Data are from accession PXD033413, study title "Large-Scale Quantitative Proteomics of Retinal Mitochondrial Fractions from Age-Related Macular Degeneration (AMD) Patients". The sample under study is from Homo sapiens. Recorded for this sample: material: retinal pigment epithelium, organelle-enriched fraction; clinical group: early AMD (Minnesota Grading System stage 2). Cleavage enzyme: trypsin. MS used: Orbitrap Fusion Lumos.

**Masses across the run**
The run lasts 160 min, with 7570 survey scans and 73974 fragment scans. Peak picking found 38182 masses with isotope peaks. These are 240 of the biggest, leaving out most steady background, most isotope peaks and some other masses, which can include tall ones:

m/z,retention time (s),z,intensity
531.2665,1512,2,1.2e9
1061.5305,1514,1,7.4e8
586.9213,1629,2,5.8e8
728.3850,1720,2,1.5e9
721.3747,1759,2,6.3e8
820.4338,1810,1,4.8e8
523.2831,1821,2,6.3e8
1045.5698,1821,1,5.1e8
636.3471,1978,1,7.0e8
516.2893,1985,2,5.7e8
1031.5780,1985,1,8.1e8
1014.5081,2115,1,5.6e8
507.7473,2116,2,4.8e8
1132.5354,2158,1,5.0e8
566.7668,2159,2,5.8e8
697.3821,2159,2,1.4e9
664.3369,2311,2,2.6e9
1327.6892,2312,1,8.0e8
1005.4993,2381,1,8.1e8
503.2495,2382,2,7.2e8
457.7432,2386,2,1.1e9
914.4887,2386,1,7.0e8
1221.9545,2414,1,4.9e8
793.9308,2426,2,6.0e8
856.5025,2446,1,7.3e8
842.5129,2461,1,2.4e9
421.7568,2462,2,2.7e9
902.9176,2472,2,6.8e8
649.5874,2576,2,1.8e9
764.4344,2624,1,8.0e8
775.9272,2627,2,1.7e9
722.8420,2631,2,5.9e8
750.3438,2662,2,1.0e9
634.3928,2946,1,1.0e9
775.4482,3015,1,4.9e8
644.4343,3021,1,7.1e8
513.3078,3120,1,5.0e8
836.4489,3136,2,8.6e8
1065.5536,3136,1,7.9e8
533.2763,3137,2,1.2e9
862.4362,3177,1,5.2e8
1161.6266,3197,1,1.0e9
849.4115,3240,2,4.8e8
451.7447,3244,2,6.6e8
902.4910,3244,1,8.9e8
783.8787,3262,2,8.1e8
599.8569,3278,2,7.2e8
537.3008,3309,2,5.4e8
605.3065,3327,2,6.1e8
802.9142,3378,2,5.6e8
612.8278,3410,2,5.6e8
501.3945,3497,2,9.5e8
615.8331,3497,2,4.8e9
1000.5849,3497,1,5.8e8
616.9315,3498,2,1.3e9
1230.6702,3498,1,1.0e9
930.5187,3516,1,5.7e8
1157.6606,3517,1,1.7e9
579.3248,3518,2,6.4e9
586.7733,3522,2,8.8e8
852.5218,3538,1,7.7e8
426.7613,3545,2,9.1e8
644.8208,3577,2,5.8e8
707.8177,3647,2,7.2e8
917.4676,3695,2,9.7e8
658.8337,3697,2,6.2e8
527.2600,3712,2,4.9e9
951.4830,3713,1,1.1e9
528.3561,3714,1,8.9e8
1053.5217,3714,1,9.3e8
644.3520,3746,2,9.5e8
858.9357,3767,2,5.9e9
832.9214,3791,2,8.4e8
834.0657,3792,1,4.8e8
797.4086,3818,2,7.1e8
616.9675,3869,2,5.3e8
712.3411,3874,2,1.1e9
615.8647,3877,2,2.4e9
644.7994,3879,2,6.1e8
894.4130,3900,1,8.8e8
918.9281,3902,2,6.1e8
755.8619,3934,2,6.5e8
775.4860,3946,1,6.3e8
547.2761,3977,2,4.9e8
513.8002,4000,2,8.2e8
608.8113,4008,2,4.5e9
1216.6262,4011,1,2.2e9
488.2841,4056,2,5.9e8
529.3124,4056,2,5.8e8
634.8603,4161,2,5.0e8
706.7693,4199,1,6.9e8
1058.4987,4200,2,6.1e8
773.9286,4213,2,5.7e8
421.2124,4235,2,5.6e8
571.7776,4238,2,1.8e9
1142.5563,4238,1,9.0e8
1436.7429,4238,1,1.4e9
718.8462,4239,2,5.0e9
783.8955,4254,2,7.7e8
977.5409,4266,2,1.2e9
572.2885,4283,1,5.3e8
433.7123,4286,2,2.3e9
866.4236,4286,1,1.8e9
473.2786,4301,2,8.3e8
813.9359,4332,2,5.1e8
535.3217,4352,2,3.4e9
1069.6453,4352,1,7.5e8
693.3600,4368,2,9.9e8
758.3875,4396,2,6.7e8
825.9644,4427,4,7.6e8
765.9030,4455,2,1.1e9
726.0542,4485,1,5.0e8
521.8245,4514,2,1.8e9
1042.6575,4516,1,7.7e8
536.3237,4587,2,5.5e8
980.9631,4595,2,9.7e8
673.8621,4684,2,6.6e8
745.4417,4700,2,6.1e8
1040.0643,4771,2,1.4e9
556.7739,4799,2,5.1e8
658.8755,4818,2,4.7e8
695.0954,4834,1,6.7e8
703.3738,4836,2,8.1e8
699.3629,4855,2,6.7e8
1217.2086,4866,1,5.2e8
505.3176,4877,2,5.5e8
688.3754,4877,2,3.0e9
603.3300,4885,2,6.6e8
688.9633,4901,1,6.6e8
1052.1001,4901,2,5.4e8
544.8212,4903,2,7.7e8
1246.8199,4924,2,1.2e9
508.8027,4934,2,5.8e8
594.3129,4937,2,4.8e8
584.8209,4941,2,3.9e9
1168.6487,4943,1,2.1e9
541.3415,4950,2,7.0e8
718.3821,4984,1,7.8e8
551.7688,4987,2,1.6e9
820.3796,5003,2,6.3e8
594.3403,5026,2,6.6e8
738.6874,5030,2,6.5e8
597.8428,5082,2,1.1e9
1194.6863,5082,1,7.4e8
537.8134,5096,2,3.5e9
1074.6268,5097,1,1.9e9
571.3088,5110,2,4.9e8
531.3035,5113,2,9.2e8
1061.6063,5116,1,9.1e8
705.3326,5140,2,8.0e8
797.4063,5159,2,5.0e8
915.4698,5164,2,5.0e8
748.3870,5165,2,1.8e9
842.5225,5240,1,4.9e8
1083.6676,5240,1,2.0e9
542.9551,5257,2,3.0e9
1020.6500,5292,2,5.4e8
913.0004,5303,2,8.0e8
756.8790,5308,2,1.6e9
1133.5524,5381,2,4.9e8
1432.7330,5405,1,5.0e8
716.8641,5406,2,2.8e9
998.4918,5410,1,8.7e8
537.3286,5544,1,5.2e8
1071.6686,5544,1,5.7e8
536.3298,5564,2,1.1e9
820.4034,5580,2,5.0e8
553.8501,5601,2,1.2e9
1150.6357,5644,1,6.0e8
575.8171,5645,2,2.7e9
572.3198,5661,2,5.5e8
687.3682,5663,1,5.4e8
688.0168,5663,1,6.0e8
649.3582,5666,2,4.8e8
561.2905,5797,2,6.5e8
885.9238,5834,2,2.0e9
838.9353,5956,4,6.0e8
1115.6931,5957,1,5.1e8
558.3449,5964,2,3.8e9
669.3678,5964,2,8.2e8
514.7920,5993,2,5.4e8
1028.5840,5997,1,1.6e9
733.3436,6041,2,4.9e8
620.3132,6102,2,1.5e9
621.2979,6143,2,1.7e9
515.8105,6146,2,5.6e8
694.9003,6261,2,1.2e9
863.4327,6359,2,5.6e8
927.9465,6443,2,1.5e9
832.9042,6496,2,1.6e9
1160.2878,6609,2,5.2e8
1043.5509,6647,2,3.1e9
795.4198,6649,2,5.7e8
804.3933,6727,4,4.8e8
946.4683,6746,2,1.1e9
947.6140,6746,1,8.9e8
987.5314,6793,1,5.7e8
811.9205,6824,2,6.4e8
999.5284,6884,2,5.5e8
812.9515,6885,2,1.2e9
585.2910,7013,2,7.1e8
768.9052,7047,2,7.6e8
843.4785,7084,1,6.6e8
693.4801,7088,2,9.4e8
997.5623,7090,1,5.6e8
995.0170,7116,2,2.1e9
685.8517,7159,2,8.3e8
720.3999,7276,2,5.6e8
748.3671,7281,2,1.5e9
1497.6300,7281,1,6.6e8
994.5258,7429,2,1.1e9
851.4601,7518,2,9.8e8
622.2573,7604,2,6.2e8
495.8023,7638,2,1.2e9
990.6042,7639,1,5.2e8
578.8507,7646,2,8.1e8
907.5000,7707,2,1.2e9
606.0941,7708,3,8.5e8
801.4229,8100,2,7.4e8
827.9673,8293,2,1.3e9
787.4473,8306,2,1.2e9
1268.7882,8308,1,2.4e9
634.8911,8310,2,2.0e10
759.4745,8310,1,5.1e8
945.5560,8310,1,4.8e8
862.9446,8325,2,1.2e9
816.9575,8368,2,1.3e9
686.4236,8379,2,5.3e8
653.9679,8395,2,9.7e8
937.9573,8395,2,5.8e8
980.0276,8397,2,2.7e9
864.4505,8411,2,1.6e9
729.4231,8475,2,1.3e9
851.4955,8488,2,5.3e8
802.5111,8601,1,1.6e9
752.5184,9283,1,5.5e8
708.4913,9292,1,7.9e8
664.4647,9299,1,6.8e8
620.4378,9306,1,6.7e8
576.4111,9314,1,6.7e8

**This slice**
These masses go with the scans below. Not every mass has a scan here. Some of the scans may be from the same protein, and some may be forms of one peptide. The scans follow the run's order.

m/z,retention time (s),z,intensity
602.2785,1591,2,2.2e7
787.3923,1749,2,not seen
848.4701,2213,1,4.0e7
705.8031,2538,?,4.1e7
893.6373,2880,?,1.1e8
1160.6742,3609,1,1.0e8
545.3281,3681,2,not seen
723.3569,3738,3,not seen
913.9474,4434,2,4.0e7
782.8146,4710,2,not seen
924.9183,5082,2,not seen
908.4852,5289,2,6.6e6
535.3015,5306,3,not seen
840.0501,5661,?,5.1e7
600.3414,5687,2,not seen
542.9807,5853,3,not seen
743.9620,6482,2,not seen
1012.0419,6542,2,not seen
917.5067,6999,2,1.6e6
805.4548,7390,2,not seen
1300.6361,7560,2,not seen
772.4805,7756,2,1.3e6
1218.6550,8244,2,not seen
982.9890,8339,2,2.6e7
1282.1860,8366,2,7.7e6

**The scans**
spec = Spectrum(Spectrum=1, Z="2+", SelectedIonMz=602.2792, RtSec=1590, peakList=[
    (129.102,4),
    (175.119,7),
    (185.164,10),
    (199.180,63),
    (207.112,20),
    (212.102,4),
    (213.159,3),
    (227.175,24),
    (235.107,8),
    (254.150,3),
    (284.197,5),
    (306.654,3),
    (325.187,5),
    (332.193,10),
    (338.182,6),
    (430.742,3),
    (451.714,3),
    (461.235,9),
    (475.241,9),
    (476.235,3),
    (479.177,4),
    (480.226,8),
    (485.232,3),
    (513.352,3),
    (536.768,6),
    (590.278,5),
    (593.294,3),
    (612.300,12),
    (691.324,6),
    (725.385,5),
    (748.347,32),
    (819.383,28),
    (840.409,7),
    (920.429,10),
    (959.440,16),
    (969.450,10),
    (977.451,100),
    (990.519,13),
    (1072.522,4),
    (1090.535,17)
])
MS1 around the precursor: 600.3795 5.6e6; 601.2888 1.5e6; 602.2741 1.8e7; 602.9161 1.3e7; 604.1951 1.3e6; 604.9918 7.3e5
Putative IDs:
  SFEDIHHYR: 0.99
Source protein: GTPase KRas (KRAS, P01116)
Peak annotations: {"175.119": "y1", "207.112": "a2", "235.107": "b2", "306.654": "y4++", "338.182": "y2", "475.241": "y3", "479.177": "b4", "485.232": "y7++", "612.300": "y4", "725.385": "y5", "840.409": "y6", "969.450": "y7"}

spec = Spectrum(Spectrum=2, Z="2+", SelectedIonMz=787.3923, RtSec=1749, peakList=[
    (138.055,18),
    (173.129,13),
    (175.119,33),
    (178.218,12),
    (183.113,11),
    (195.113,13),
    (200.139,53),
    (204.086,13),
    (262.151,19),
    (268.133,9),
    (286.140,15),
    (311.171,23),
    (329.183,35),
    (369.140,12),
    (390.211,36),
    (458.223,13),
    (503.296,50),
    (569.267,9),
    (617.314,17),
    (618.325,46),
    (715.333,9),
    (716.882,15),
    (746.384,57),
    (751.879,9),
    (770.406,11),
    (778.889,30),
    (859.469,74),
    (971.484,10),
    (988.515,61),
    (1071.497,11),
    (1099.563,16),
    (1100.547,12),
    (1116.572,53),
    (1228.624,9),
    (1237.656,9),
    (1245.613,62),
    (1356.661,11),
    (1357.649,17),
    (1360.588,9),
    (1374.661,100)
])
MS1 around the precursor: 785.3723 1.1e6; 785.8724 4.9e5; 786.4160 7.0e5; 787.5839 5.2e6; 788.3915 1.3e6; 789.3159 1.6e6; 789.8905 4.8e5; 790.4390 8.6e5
Putative IDs:
  AKEEQELQDIQSR: 0.99
Source protein: Isoform 4 of Neuronal membrane glycoprotein M6-b (GPM6B, Q13491-4)
Peak annotations: {"175.119": "y1", "183.113": "b2-NH3", "200.139": "b2", "262.151": "y2", "311.171": "b3-H2O", "329.183": "b3", "390.211": "y3", "458.223": "b4", "503.296": "y4", "569.267": "b5-NH3", "618.325": "y5", "715.333": "b6", "746.384": "y6", "751.879": "y12++", "778.889": "precursor-NH3++", "859.469": "y7", "971.484": "y8-NH3", "988.515": "y8", "1071.497": "b9", "1116.572": "y9", "1245.613": "y10", "1356.661": "y11-H2O", "1357.649": "y11-NH3", "1374.661": "y11"}

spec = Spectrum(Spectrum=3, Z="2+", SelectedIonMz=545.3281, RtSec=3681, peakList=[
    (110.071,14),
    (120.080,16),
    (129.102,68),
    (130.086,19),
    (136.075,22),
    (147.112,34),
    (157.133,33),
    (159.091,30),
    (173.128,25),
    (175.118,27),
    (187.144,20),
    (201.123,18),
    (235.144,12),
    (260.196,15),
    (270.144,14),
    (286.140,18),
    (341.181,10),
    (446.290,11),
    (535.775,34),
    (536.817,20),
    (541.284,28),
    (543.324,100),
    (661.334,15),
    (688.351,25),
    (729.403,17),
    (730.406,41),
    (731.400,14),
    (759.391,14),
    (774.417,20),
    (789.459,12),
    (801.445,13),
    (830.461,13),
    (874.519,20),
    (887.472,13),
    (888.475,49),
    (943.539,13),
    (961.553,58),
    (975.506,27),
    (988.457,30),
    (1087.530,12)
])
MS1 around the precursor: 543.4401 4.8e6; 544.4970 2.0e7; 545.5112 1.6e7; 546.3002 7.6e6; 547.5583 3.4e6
Putative IDs:
  KSSDILSVLK: 0.99
Source protein: Ras GTPase-activating-like protein IQGAP2 (IQGAP2, Q13576)
Peak annotations: {"129.102": "y1-H2O", "130.086": "y1-NH3", "147.112": "y1", "260.196": "y2", "286.140": "b3-NH3", "446.290": "y4", "536.817": "precursor-NH3++", "731.400": "b7", "830.461": "b8", "874.519": "y8", "943.539": "b9", "961.553": "y9"}
Looks chimeric with: LGDVYVNDAFGTAHR/3 at m/z 545.60, with y1 175.118, y5 541.284, y6 688.351, y7 759.391, y9 988.457, y10 1087.530

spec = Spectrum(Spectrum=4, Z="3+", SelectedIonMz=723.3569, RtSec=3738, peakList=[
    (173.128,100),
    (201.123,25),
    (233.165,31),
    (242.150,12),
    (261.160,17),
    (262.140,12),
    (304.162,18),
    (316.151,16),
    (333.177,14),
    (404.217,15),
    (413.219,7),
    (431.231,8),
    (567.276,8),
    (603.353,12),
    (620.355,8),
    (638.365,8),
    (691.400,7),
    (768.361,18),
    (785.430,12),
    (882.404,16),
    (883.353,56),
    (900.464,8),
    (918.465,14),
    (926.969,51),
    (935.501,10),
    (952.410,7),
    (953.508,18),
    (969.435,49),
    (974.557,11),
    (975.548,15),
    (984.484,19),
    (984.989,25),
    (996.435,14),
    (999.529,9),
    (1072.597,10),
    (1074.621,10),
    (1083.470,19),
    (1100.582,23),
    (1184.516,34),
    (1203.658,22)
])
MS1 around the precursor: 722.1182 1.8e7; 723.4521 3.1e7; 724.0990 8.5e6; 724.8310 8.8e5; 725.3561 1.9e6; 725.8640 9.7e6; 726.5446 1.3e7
Putative IDs:
  SLDPSRPVTFVSNSNYAADK: 0.99
Source protein: Beta-glucuronidase (GUSB, P08236)
Peak annotations: {"173.128": "a2", "201.123": "b2", "262.140": "y2", "316.151": "b3", "333.177": "y3", "404.217": "y4", "567.276": "y5", "638.365": "internal PSRPVT", "768.361": "y7", "882.404": "y8", "918.465": "b17++", "926.969": "y17++", "935.501": "b9-H2O", "952.410": "y9-NH3", "953.508": "b9", "969.435": "y9", "984.484": "y18++", "984.989": "y18++ M+1", "1100.582": "b10"}

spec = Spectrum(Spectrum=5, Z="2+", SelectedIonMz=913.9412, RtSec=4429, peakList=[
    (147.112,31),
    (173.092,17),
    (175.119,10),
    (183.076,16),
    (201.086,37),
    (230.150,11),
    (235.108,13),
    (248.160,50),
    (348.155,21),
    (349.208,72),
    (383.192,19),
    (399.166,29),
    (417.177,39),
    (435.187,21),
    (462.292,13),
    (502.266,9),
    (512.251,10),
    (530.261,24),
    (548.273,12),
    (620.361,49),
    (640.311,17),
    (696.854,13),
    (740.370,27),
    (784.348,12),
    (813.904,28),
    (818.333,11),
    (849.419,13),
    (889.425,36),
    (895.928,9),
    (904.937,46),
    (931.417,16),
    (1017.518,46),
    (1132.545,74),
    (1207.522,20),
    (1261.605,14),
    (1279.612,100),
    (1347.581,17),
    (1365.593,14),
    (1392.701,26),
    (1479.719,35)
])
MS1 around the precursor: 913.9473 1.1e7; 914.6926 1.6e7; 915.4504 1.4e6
Putative IDs:
  AEFSIAVGM[Oxidation]AAPSM[Oxidation]KER: 0.45
  AESFIAVGM[Oxidation]AAPSM[Oxidation]KER: 0.10
Two adjacent residues could be the other way round.
Peak annotations (first sequence): {"173.092": "a2", "175.119": "y1", "183.076": "b2-H2O", "201.086": "b2", "235.108": "internal FS", "348.155": "b3", "417.177": "b4-H2O", "435.187": "b4", "530.261": "b5-H2O", "548.273": "b5", "640.311": "y12++", "696.854": "y13++", "740.370": "y14++", "813.904": "y15++", "904.937": "precursor-H2O++", "1261.605": "y12-H2O", "1279.612": "y12", "1392.701": "y13", "1479.719": "y14"}

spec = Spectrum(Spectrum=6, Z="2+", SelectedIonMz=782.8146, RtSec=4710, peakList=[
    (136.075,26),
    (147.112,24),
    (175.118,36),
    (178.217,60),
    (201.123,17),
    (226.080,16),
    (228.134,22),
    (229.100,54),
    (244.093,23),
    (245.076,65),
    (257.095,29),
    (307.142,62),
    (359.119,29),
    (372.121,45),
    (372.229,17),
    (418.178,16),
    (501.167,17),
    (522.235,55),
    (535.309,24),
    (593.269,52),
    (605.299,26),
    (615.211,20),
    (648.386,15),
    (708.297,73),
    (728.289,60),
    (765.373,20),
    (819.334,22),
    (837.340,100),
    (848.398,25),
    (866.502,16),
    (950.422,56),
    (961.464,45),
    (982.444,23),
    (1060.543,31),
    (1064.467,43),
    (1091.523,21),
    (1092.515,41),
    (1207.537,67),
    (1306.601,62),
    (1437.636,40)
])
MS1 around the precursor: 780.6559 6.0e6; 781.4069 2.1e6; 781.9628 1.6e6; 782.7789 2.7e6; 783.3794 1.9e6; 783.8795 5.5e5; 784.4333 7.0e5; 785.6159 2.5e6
Putative IDs:
  C[Pyro-carbamidomethyl]LDENLEDASQC[Carbamidomethyl]K: 0.75
Source protein: Cytochrome c oxidase assembly factor 6 homolog (COA6, Q5JTJ3), if the peptide is right
Peak annotations: {"147.112": "y1", "226.080": "internal EN-H2O", "228.134": "internal NL", "229.100": "a2", "244.093": "internal EN", "245.076": "internal DE", "257.095": "b2", "307.142": "y2", "359.119": "internal DEN", "372.121": "b3", "418.178": "y3-NH3", "501.167": "b4", "522.235": "y4", "593.269": "y5", "615.211": "b5", "708.297": "y6", "728.289": "b6", "819.334": "y7-H2O", "837.340": "y7", "950.422": "y8", "1064.467": "y9"}

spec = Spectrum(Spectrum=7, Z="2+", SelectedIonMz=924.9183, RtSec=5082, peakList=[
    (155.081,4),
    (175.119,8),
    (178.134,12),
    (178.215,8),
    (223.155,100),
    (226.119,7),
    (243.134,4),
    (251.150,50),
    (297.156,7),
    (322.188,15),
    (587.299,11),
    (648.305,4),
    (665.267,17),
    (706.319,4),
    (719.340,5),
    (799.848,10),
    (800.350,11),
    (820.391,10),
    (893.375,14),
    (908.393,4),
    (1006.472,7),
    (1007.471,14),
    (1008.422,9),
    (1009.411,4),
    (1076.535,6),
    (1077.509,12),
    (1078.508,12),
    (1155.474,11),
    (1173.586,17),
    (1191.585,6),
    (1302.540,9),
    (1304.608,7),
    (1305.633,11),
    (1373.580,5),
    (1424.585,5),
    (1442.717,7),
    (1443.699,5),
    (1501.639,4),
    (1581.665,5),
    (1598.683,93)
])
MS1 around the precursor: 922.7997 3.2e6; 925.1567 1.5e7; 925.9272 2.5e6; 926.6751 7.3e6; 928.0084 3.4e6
Putative IDs:
  HIPGAAFFDIDQC[Carbamidomethyl]SDR: 0.99
Source protein: 3-mercaptopyruvate sulfurtransferase (MPST, P25325)
Peak annotations: {"155.081": "internal PG", "175.119": "y1", "223.155": "a2", "226.119": "internal PGA", "251.150": "b2", "297.156": "internal PGAA", "648.305": "b12-NH3++", "665.267": "y5", "799.848": "y14++", "800.350": "y14++ M+1", "893.375": "y7", "1155.474": "y9", "1302.540": "y10", "1373.580": "y11", "1501.639": "y13", "1581.665": "y14-NH3", "1598.683": "y14"}

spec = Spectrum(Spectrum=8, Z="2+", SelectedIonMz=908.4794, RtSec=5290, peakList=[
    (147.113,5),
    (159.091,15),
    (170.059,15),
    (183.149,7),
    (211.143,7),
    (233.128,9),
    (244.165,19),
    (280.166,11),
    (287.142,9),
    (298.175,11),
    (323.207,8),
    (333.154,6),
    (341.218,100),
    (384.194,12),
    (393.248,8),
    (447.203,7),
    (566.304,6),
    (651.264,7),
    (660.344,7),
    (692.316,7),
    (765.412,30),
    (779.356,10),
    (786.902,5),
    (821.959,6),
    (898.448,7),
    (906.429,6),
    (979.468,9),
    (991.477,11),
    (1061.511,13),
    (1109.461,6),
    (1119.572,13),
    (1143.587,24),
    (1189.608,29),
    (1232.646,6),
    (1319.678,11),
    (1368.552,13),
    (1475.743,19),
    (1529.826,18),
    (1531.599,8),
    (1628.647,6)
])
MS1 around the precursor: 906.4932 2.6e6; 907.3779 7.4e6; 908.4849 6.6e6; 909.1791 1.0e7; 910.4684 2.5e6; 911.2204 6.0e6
Putative IDs:
  [Acetyl]-MLPLSIKDDEYKPPK: 0.99
Source protein: Zinc transporter 7 (SLC30A7, Q8NEW0)
Peak annotations: {"147.113": "y1", "183.149": "internal LP-CO", "211.143": "internal LP", "244.165": "y2", "280.166": "internal PLS-H2O", "287.142": "b2", "298.175": "internal PLS", "323.207": "y3-H2O", "341.218": "y3", "384.194": "b3", "566.304": "b5-H2O", "660.344": "y11++", "765.412": "y13++", "786.902": "b13++", "821.959": "y14++", "991.477": "y8", "1119.572": "y9", "1232.646": "y10", "1319.678": "y11", "1475.743": "b12", "1529.826": "y13"}

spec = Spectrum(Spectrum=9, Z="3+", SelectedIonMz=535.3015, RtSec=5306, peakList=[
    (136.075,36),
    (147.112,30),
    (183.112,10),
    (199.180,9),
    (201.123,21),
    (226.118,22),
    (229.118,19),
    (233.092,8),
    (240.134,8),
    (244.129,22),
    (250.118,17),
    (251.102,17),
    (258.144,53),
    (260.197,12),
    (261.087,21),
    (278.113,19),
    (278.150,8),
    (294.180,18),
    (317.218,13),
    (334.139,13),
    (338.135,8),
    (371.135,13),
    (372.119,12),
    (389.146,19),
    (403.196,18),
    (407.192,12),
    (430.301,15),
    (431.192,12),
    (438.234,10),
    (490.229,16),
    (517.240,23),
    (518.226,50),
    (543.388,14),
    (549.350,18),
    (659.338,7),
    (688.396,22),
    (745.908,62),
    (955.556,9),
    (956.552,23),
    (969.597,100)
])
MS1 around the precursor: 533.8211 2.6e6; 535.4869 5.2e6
Putative IDs:
  IDYDKPETVILGLK: 0.99
Source protein: Prominin-1 (PROM1, O43490)
Peak annotations: {"136.075": "immonium Y", "147.112": "y1", "201.123": "a2", "229.118": "b2", "244.129": "internal DK", "260.197": "y2", "317.218": "y3", "407.192": "internal YDK", "430.301": "y4", "543.388": "y5", "549.350": "y10++", "688.396": "y12++", "745.908": "y13++", "969.597": "y9"}

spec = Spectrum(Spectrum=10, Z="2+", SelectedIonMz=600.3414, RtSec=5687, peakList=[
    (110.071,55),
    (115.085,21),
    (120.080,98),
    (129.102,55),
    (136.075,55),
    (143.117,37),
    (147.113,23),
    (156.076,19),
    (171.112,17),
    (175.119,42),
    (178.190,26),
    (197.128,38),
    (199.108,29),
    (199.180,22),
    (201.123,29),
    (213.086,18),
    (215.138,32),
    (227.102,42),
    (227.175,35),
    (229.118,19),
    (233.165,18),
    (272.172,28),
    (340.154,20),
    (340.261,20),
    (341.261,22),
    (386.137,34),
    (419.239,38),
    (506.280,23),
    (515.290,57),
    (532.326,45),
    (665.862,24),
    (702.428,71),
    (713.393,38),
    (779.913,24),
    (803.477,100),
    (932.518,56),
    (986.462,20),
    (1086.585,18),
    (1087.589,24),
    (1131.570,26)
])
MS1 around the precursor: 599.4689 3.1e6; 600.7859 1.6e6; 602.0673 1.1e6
Putative IDs:
  LGPETGLLFPR: 0.99
Source protein: Methionine--tRNA ligase, mitochondrial (MARS2, Q96GW9)
Peak annotations: {"120.080": "immonium F", "143.117": "a2", "171.112": "b2", "175.119": "y1", "199.108": "internal PE-CO", "199.180": "internal LL-CO", "227.102": "internal PE", "227.175": "internal LL", "272.172": "y2", "419.239": "y3", "506.280": "y9-H2O++", "515.290": "y9++", "532.326": "y4", "702.428": "y6", "803.477": "y7", "932.518": "y8", "1086.585": "y10", "1087.589": "y10 M+1"}

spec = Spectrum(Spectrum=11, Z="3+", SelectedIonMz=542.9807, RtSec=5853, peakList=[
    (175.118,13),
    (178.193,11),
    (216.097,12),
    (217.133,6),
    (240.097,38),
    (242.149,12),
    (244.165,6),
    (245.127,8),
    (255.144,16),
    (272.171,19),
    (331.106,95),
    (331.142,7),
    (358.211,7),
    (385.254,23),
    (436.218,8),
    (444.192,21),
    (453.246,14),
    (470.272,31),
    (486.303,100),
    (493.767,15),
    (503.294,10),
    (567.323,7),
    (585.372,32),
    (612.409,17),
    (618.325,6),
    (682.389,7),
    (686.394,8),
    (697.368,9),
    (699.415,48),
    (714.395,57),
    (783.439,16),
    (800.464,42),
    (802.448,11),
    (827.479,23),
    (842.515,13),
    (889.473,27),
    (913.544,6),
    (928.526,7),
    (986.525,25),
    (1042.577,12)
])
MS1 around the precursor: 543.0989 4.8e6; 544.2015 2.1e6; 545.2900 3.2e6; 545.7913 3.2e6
Putative IDs:
  KNNLPFLTNVTLPR: 0.99
Source protein: Acyl-CoA:lysophosphatidylglycerol acyltransferase 1 (LPGAT1, Q92604)
Peak annotations: {"175.118": "y1", "216.097": "internal TN", "217.133": "internal PF-CO", "245.127": "internal PF", "255.144": "y2-NH3", "272.171": "y2", "358.211": "internal LPF", "385.254": "y3", "453.246": "b4-NH3", "470.272": "b4", "486.303": "y4", "567.323": "b5", "585.372": "y5", "682.389": "y6-NH3", "686.394": "a6", "697.368": "b6-NH3", "699.415": "y6", "714.395": "b6", "783.439": "y7-NH3", "800.464": "y7", "827.479": "b7", "913.544": "y8", "928.526": "b8", "1042.577": "b9"}

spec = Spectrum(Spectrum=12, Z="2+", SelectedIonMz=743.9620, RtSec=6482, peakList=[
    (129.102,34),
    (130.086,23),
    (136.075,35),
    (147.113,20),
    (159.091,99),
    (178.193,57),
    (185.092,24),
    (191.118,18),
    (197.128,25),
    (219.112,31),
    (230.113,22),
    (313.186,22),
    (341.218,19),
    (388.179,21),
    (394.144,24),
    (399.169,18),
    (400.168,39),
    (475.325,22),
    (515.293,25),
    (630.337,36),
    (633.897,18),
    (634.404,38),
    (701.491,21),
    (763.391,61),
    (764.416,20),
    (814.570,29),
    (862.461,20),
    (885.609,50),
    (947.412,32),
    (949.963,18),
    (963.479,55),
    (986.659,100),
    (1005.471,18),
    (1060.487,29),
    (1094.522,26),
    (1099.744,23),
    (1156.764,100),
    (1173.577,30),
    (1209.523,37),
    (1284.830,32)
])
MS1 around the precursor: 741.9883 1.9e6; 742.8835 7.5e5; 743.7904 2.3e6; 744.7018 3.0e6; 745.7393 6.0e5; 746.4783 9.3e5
Putative IDs:
  TTQGLTALLLSLKK: 0.99
Source protein: Vacuolar protein sorting-associated protein 45 (VPS45, Q9NRW7)
Peak annotations: {"129.102": "y1-H2O", "130.086": "y1-NH3", "147.113": "y1", "185.092": "b2-H2O", "388.179": "b4", "475.325": "y4", "634.404": "y12-NH3++", "701.491": "y6", "814.570": "y7", "885.609": "y8", "986.659": "y9", "1099.744": "y10", "1156.764": "y11", "1284.830": "y12"}

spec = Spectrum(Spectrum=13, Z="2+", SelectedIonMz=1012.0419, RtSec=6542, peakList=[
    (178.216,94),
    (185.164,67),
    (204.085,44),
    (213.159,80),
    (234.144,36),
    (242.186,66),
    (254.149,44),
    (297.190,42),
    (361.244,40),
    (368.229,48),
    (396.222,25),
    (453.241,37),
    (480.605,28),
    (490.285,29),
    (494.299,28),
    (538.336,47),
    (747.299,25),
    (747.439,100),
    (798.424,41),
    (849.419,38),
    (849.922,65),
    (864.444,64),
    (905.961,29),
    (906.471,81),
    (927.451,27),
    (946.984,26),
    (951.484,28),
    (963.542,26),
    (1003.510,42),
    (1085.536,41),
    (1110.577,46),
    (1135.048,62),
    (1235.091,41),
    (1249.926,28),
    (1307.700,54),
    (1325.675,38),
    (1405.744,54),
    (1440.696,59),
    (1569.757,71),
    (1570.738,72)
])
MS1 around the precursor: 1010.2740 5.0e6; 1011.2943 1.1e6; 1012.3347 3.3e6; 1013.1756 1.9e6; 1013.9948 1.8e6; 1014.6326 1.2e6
Putative IDs:
  LVLKEDNTFVC[Carbamidomethyl]TLETLK: 0.99
Source protein: BTB/POZ domain-containing protein KCTD4 (KCTD4, Q8WVF5)
Peak annotations: {"185.164": "a2", "213.159": "b2", "242.186": "y2-H2O", "361.244": "y3", "490.285": "y4", "849.419": "y14++", "849.922": "y14++ M+1", "864.444": "y7", "905.961": "y15++", "946.984": "y16-NH3++", "1003.510": "precursor-NH3++", "1110.577": "y9", "1325.675": "y11", "1440.696": "y12", "1569.757": "y13"}

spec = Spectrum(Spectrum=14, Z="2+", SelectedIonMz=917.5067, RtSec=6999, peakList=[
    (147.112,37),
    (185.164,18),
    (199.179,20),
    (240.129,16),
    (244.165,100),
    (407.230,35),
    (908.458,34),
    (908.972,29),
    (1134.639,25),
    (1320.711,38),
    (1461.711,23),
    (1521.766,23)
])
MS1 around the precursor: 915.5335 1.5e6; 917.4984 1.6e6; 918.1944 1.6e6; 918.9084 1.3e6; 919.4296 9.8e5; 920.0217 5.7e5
Putative IDs:
  SKGLQWIIDTTIAYPK: 0.90
Source protein: Acyl-CoA:lysophosphatidylglycerol acyltransferase 1 (LPGAT1, Q92604)
Peak annotations: {"147.112": "y1", "244.165": "y2", "407.230": "y3", "908.458": "y8", "1134.639": "y10", "1320.711": "y11"}

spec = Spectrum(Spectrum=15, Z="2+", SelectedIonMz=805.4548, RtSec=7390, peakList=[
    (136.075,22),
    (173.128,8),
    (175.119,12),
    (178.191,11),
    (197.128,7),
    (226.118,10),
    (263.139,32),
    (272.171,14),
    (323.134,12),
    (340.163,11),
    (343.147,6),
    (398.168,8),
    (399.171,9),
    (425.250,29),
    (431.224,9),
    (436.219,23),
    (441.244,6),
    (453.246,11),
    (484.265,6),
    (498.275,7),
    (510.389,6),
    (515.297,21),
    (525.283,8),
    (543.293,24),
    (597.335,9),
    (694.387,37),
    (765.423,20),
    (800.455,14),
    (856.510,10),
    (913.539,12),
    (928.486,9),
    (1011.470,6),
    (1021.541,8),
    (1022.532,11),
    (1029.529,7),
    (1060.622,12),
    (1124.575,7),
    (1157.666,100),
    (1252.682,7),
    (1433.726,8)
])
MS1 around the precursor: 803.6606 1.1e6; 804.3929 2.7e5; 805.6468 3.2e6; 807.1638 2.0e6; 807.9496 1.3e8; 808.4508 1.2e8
Putative IDs:
  KNN[Ammonia-loss]LPFLTNVTLPR: 0.50
  KN[Ammonia-loss]NLPFLTNVTLPR: 0.25
The doubt is over which residue is modified.
Source protein: Acyl-CoA:lysophosphatidylglycerol acyltransferase 1 (LPGAT1, Q92604), if the peptide is right
Peak annotations (first sequence): {"175.119": "y1", "226.118": "b2-NH3", "272.171": "y2", "323.134": "b3-NH3", "340.163": "b3", "425.250": "a4", "436.219": "b4-NH3", "453.246": "b4", "800.455": "y7", "913.539": "y8", "1060.622": "y9", "1157.666": "y10"}

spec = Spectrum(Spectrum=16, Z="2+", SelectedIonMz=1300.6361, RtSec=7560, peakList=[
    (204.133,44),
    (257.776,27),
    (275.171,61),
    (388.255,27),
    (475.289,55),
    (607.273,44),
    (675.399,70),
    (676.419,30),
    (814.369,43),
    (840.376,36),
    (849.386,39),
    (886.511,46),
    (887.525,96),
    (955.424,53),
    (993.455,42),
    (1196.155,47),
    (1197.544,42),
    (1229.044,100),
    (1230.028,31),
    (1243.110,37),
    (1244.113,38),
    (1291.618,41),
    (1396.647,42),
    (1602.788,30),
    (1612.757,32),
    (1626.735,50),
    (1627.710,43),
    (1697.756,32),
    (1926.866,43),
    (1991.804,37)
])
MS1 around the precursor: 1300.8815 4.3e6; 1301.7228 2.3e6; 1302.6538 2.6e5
Putative IDs:
  DRPVAGEDDLEQATEALDSISLAGK: 0.99
Source protein: WD repeat-containing protein 81 (WDR81, Q562E7)
Peak annotations: {"204.133": "y2", "275.171": "y3", "388.255": "y4", "475.289": "y5", "675.399": "y7", "840.376": "b8", "849.386": "b16++", "955.424": "b9", "1197.544": "b11", "1243.110": "y24++", "1291.618": "precursor-H2O++", "1396.647": "b13", "1626.735": "b15", "1697.756": "b16"}

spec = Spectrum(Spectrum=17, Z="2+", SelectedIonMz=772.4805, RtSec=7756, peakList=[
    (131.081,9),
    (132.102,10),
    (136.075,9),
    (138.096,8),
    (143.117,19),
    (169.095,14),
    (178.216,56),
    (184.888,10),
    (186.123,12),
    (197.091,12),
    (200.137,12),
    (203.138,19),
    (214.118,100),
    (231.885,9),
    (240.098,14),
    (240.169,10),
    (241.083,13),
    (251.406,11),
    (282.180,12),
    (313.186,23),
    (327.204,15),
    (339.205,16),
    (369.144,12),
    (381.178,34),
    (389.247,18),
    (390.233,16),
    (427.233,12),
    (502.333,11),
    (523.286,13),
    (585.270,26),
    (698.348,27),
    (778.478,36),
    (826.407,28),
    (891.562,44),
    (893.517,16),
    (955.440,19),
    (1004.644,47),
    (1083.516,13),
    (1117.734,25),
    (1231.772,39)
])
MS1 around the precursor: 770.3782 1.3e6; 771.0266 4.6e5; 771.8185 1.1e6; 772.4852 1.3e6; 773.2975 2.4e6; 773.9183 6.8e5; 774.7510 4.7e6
Putative IDs:
  VNVNLLIYLLNKK: 0.99
Source protein: Ras GTPase-activating-like protein IQGAP2 (IQGAP2, Q13576)
Peak annotations: {"136.075": "immonium Y", "186.123": "a2", "197.091": "b2-NH3", "214.118": "b2", "313.186": "b3", "327.204": "internal VNL", "389.247": "y3", "427.233": "b4", "502.333": "y4", "523.286": "b5-NH3", "778.478": "y6", "891.562": "y7", "1004.644": "y8", "1117.734": "y9", "1231.772": "y10"}

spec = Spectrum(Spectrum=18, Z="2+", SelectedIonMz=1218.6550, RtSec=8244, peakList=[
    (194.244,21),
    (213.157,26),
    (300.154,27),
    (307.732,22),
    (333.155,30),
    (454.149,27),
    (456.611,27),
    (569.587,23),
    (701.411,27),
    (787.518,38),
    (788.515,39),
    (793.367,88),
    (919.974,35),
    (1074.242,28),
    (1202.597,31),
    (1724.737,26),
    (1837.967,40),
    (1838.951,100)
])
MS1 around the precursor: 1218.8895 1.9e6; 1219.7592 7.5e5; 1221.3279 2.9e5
Putative IDs:
  VLVTSVPHAMTGSDVLQWIVQR: 0.60
Source protein: Regulator of G-protein signaling 9 (RGS9, O75916), if the peptide is right
Peak annotations: {"213.157": "b2", "701.411": "y5", "1837.967": "y16"}

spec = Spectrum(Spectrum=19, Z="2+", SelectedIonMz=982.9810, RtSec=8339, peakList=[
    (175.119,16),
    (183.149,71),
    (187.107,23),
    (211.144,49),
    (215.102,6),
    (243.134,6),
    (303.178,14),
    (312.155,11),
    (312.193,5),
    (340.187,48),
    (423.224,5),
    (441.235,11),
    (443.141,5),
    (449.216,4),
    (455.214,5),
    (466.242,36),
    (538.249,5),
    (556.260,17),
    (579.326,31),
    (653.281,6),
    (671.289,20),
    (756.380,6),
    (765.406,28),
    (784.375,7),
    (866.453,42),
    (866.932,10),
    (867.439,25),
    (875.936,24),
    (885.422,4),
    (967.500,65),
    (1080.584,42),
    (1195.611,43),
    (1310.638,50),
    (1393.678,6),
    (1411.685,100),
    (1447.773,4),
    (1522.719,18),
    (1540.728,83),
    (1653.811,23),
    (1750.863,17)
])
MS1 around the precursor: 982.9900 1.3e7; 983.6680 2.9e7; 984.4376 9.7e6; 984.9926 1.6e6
Putative IDs:
  DVPLETDDLTTWLYQR: 0.99
Source protein: Acyl-CoA:lysophosphatidylglycerol acyltransferase 1 (LPGAT1, Q92604)
Peak annotations: {"175.119": "y1", "183.149": "internal PL-CO", "187.107": "a2", "211.144": "internal PL", "215.102": "b2", "243.134": "internal LE", "303.178": "y2", "312.155": "b3", "340.187": "internal PLE", "441.235": "internal PLET", "449.216": "y3-NH3", "466.242": "y3", "556.260": "internal PLETD", "579.326": "y4", "671.289": "internal PLETDD", "765.406": "y5", "866.453": "y6", "866.932": "y14-H2O++", "875.936": "y14++", "967.500": "y7", "1080.584": "y8", "1195.611": "y9", "1310.638": "y10", "1393.678": "y11-H2O", "1411.685": "y11", "1522.719": "y12-H2O", "1540.728": "y12", "1653.811": "y13", "1750.863": "y14"}

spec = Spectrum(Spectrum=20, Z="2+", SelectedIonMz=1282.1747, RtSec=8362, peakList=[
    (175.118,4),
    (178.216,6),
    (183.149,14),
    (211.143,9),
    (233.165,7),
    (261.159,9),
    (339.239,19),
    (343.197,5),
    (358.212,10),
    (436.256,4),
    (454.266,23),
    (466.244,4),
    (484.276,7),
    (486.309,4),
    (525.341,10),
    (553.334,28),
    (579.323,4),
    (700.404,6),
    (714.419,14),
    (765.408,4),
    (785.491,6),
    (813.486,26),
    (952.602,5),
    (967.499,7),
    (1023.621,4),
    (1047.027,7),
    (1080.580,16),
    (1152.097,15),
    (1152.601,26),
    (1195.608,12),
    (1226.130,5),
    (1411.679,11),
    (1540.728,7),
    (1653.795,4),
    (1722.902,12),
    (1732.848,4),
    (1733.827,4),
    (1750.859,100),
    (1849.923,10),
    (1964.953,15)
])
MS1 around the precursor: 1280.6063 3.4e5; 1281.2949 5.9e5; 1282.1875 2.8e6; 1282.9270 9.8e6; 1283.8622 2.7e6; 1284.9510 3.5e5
Compared with scan 19, the neutral mass is about 598.39 Da heavier. Recurring here: that scan's y5, y7, y8, y9, y11, y12, y13 and y14. Moved by the same mass: scan 19's b2 to 813.486 (b7 here).
Putative IDs:
  IFPIKDVPLETDDLTTWLYQR: 0.99
Source protein: Acyl-CoA:lysophosphatidylglycerol acyltransferase 1 (LPGAT1, Q92604)
Peak annotations: {"175.118": "y1", "183.149": "internal PI-CO", "211.143": "internal PI", "233.165": "a2", "261.159": "b2", "339.239": "internal PIK", "343.197": "internal KDV", "358.212": "b3", "454.266": "internal PIKD", "466.244": "y3", "486.309": "internal FPIK", "553.334": "internal PIKDV", "579.323": "y4", "714.419": "b6", "765.408": "y5", "785.491": "a7", "813.486": "b7", "967.499": "y7", "1023.621": "b9", "1047.027": "y17++", "1080.580": "y8", "1152.097": "y19++", "1152.601": "y19++ M+1", "1195.608": "y9", "1411.679": "y11", "1540.728": "y12", "1653.795": "y13", "1732.848": "y14-H2O", "1733.827": "y14-NH3", "1750.859": "y14", "1849.923": "y15", "1964.953": "y16"}

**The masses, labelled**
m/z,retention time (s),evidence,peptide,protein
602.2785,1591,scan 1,SFEDIHHYR,KRAS
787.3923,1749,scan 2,AKEEQELQDIQSR,GPM6B
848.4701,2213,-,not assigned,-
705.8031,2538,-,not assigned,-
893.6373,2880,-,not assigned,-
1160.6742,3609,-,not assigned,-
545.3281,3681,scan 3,KSSDILSVLK,IQGAP2
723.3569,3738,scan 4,SLDPSRPVTFVSNSNYAADK,GUSB
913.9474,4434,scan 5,AEFSIAVGM[Oxidation]AAPSM[Oxidation]KER (only a guess),-
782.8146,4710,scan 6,C[Pyro-carbamidomethyl]LDENLEDASQC[Carbamidomethyl]K (uncertain),"COA6, if the peptide is right"
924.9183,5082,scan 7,HIPGAAFFDIDQC[Carbamidomethyl]SDR,MPST
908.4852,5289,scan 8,[Acetyl]-MLPLSIKDDEYKPPK,SLC30A7
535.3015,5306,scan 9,IDYDKPETVILGLK,PROM1
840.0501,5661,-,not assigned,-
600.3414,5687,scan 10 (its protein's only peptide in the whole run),LGPETGLLFPR,MARS2 (rests on one peptide)
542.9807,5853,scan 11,KNNLPFLTNVTLPR,LPGAT1
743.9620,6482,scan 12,TTQGLTALLLSLKK,VPS45
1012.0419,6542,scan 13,LVLKEDNTFVC[Carbamidomethyl]TLETLK,KCTD4
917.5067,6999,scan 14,SKGLQWIIDTTIAYPK,LPGAT1
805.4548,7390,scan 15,KNN[Ammonia-loss]LPFLTNVTLPR (only a guess),"LPGAT1, if the peptide is right"
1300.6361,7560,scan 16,DRPVAGEDDLEQATEALDSISLAGK,WDR81
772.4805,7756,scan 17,VNVNLLIYLLNKK,IQGAP2
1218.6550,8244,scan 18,VLVTSVPHAMTGSDVLQWIVQR (uncertain),"RGS9, if the peptide is right"
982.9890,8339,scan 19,DVPLETDDLTTWLYQR,LPGAT1
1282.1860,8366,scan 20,IFPIKDVPLETDDLTTWLYQR,LPGAT1

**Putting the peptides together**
- Scans 3 and 17: 2 peptides of Ras GTPase-activating-like protein IQGAP2 (IQGAP2, Q13576). These scans cover residues 553-562 and 1559-1571 of its 1575 residues.
- Scans 11, 14, 19 and 20: 4 peptides of Acyl-CoA:lysophosphatidylglycerol acyltransferase 1 (LPGAT1, Q92604). These scans cover residues 201-214, 246-261 and 286-306 of its 370 residues. Scan 15 may belong here too.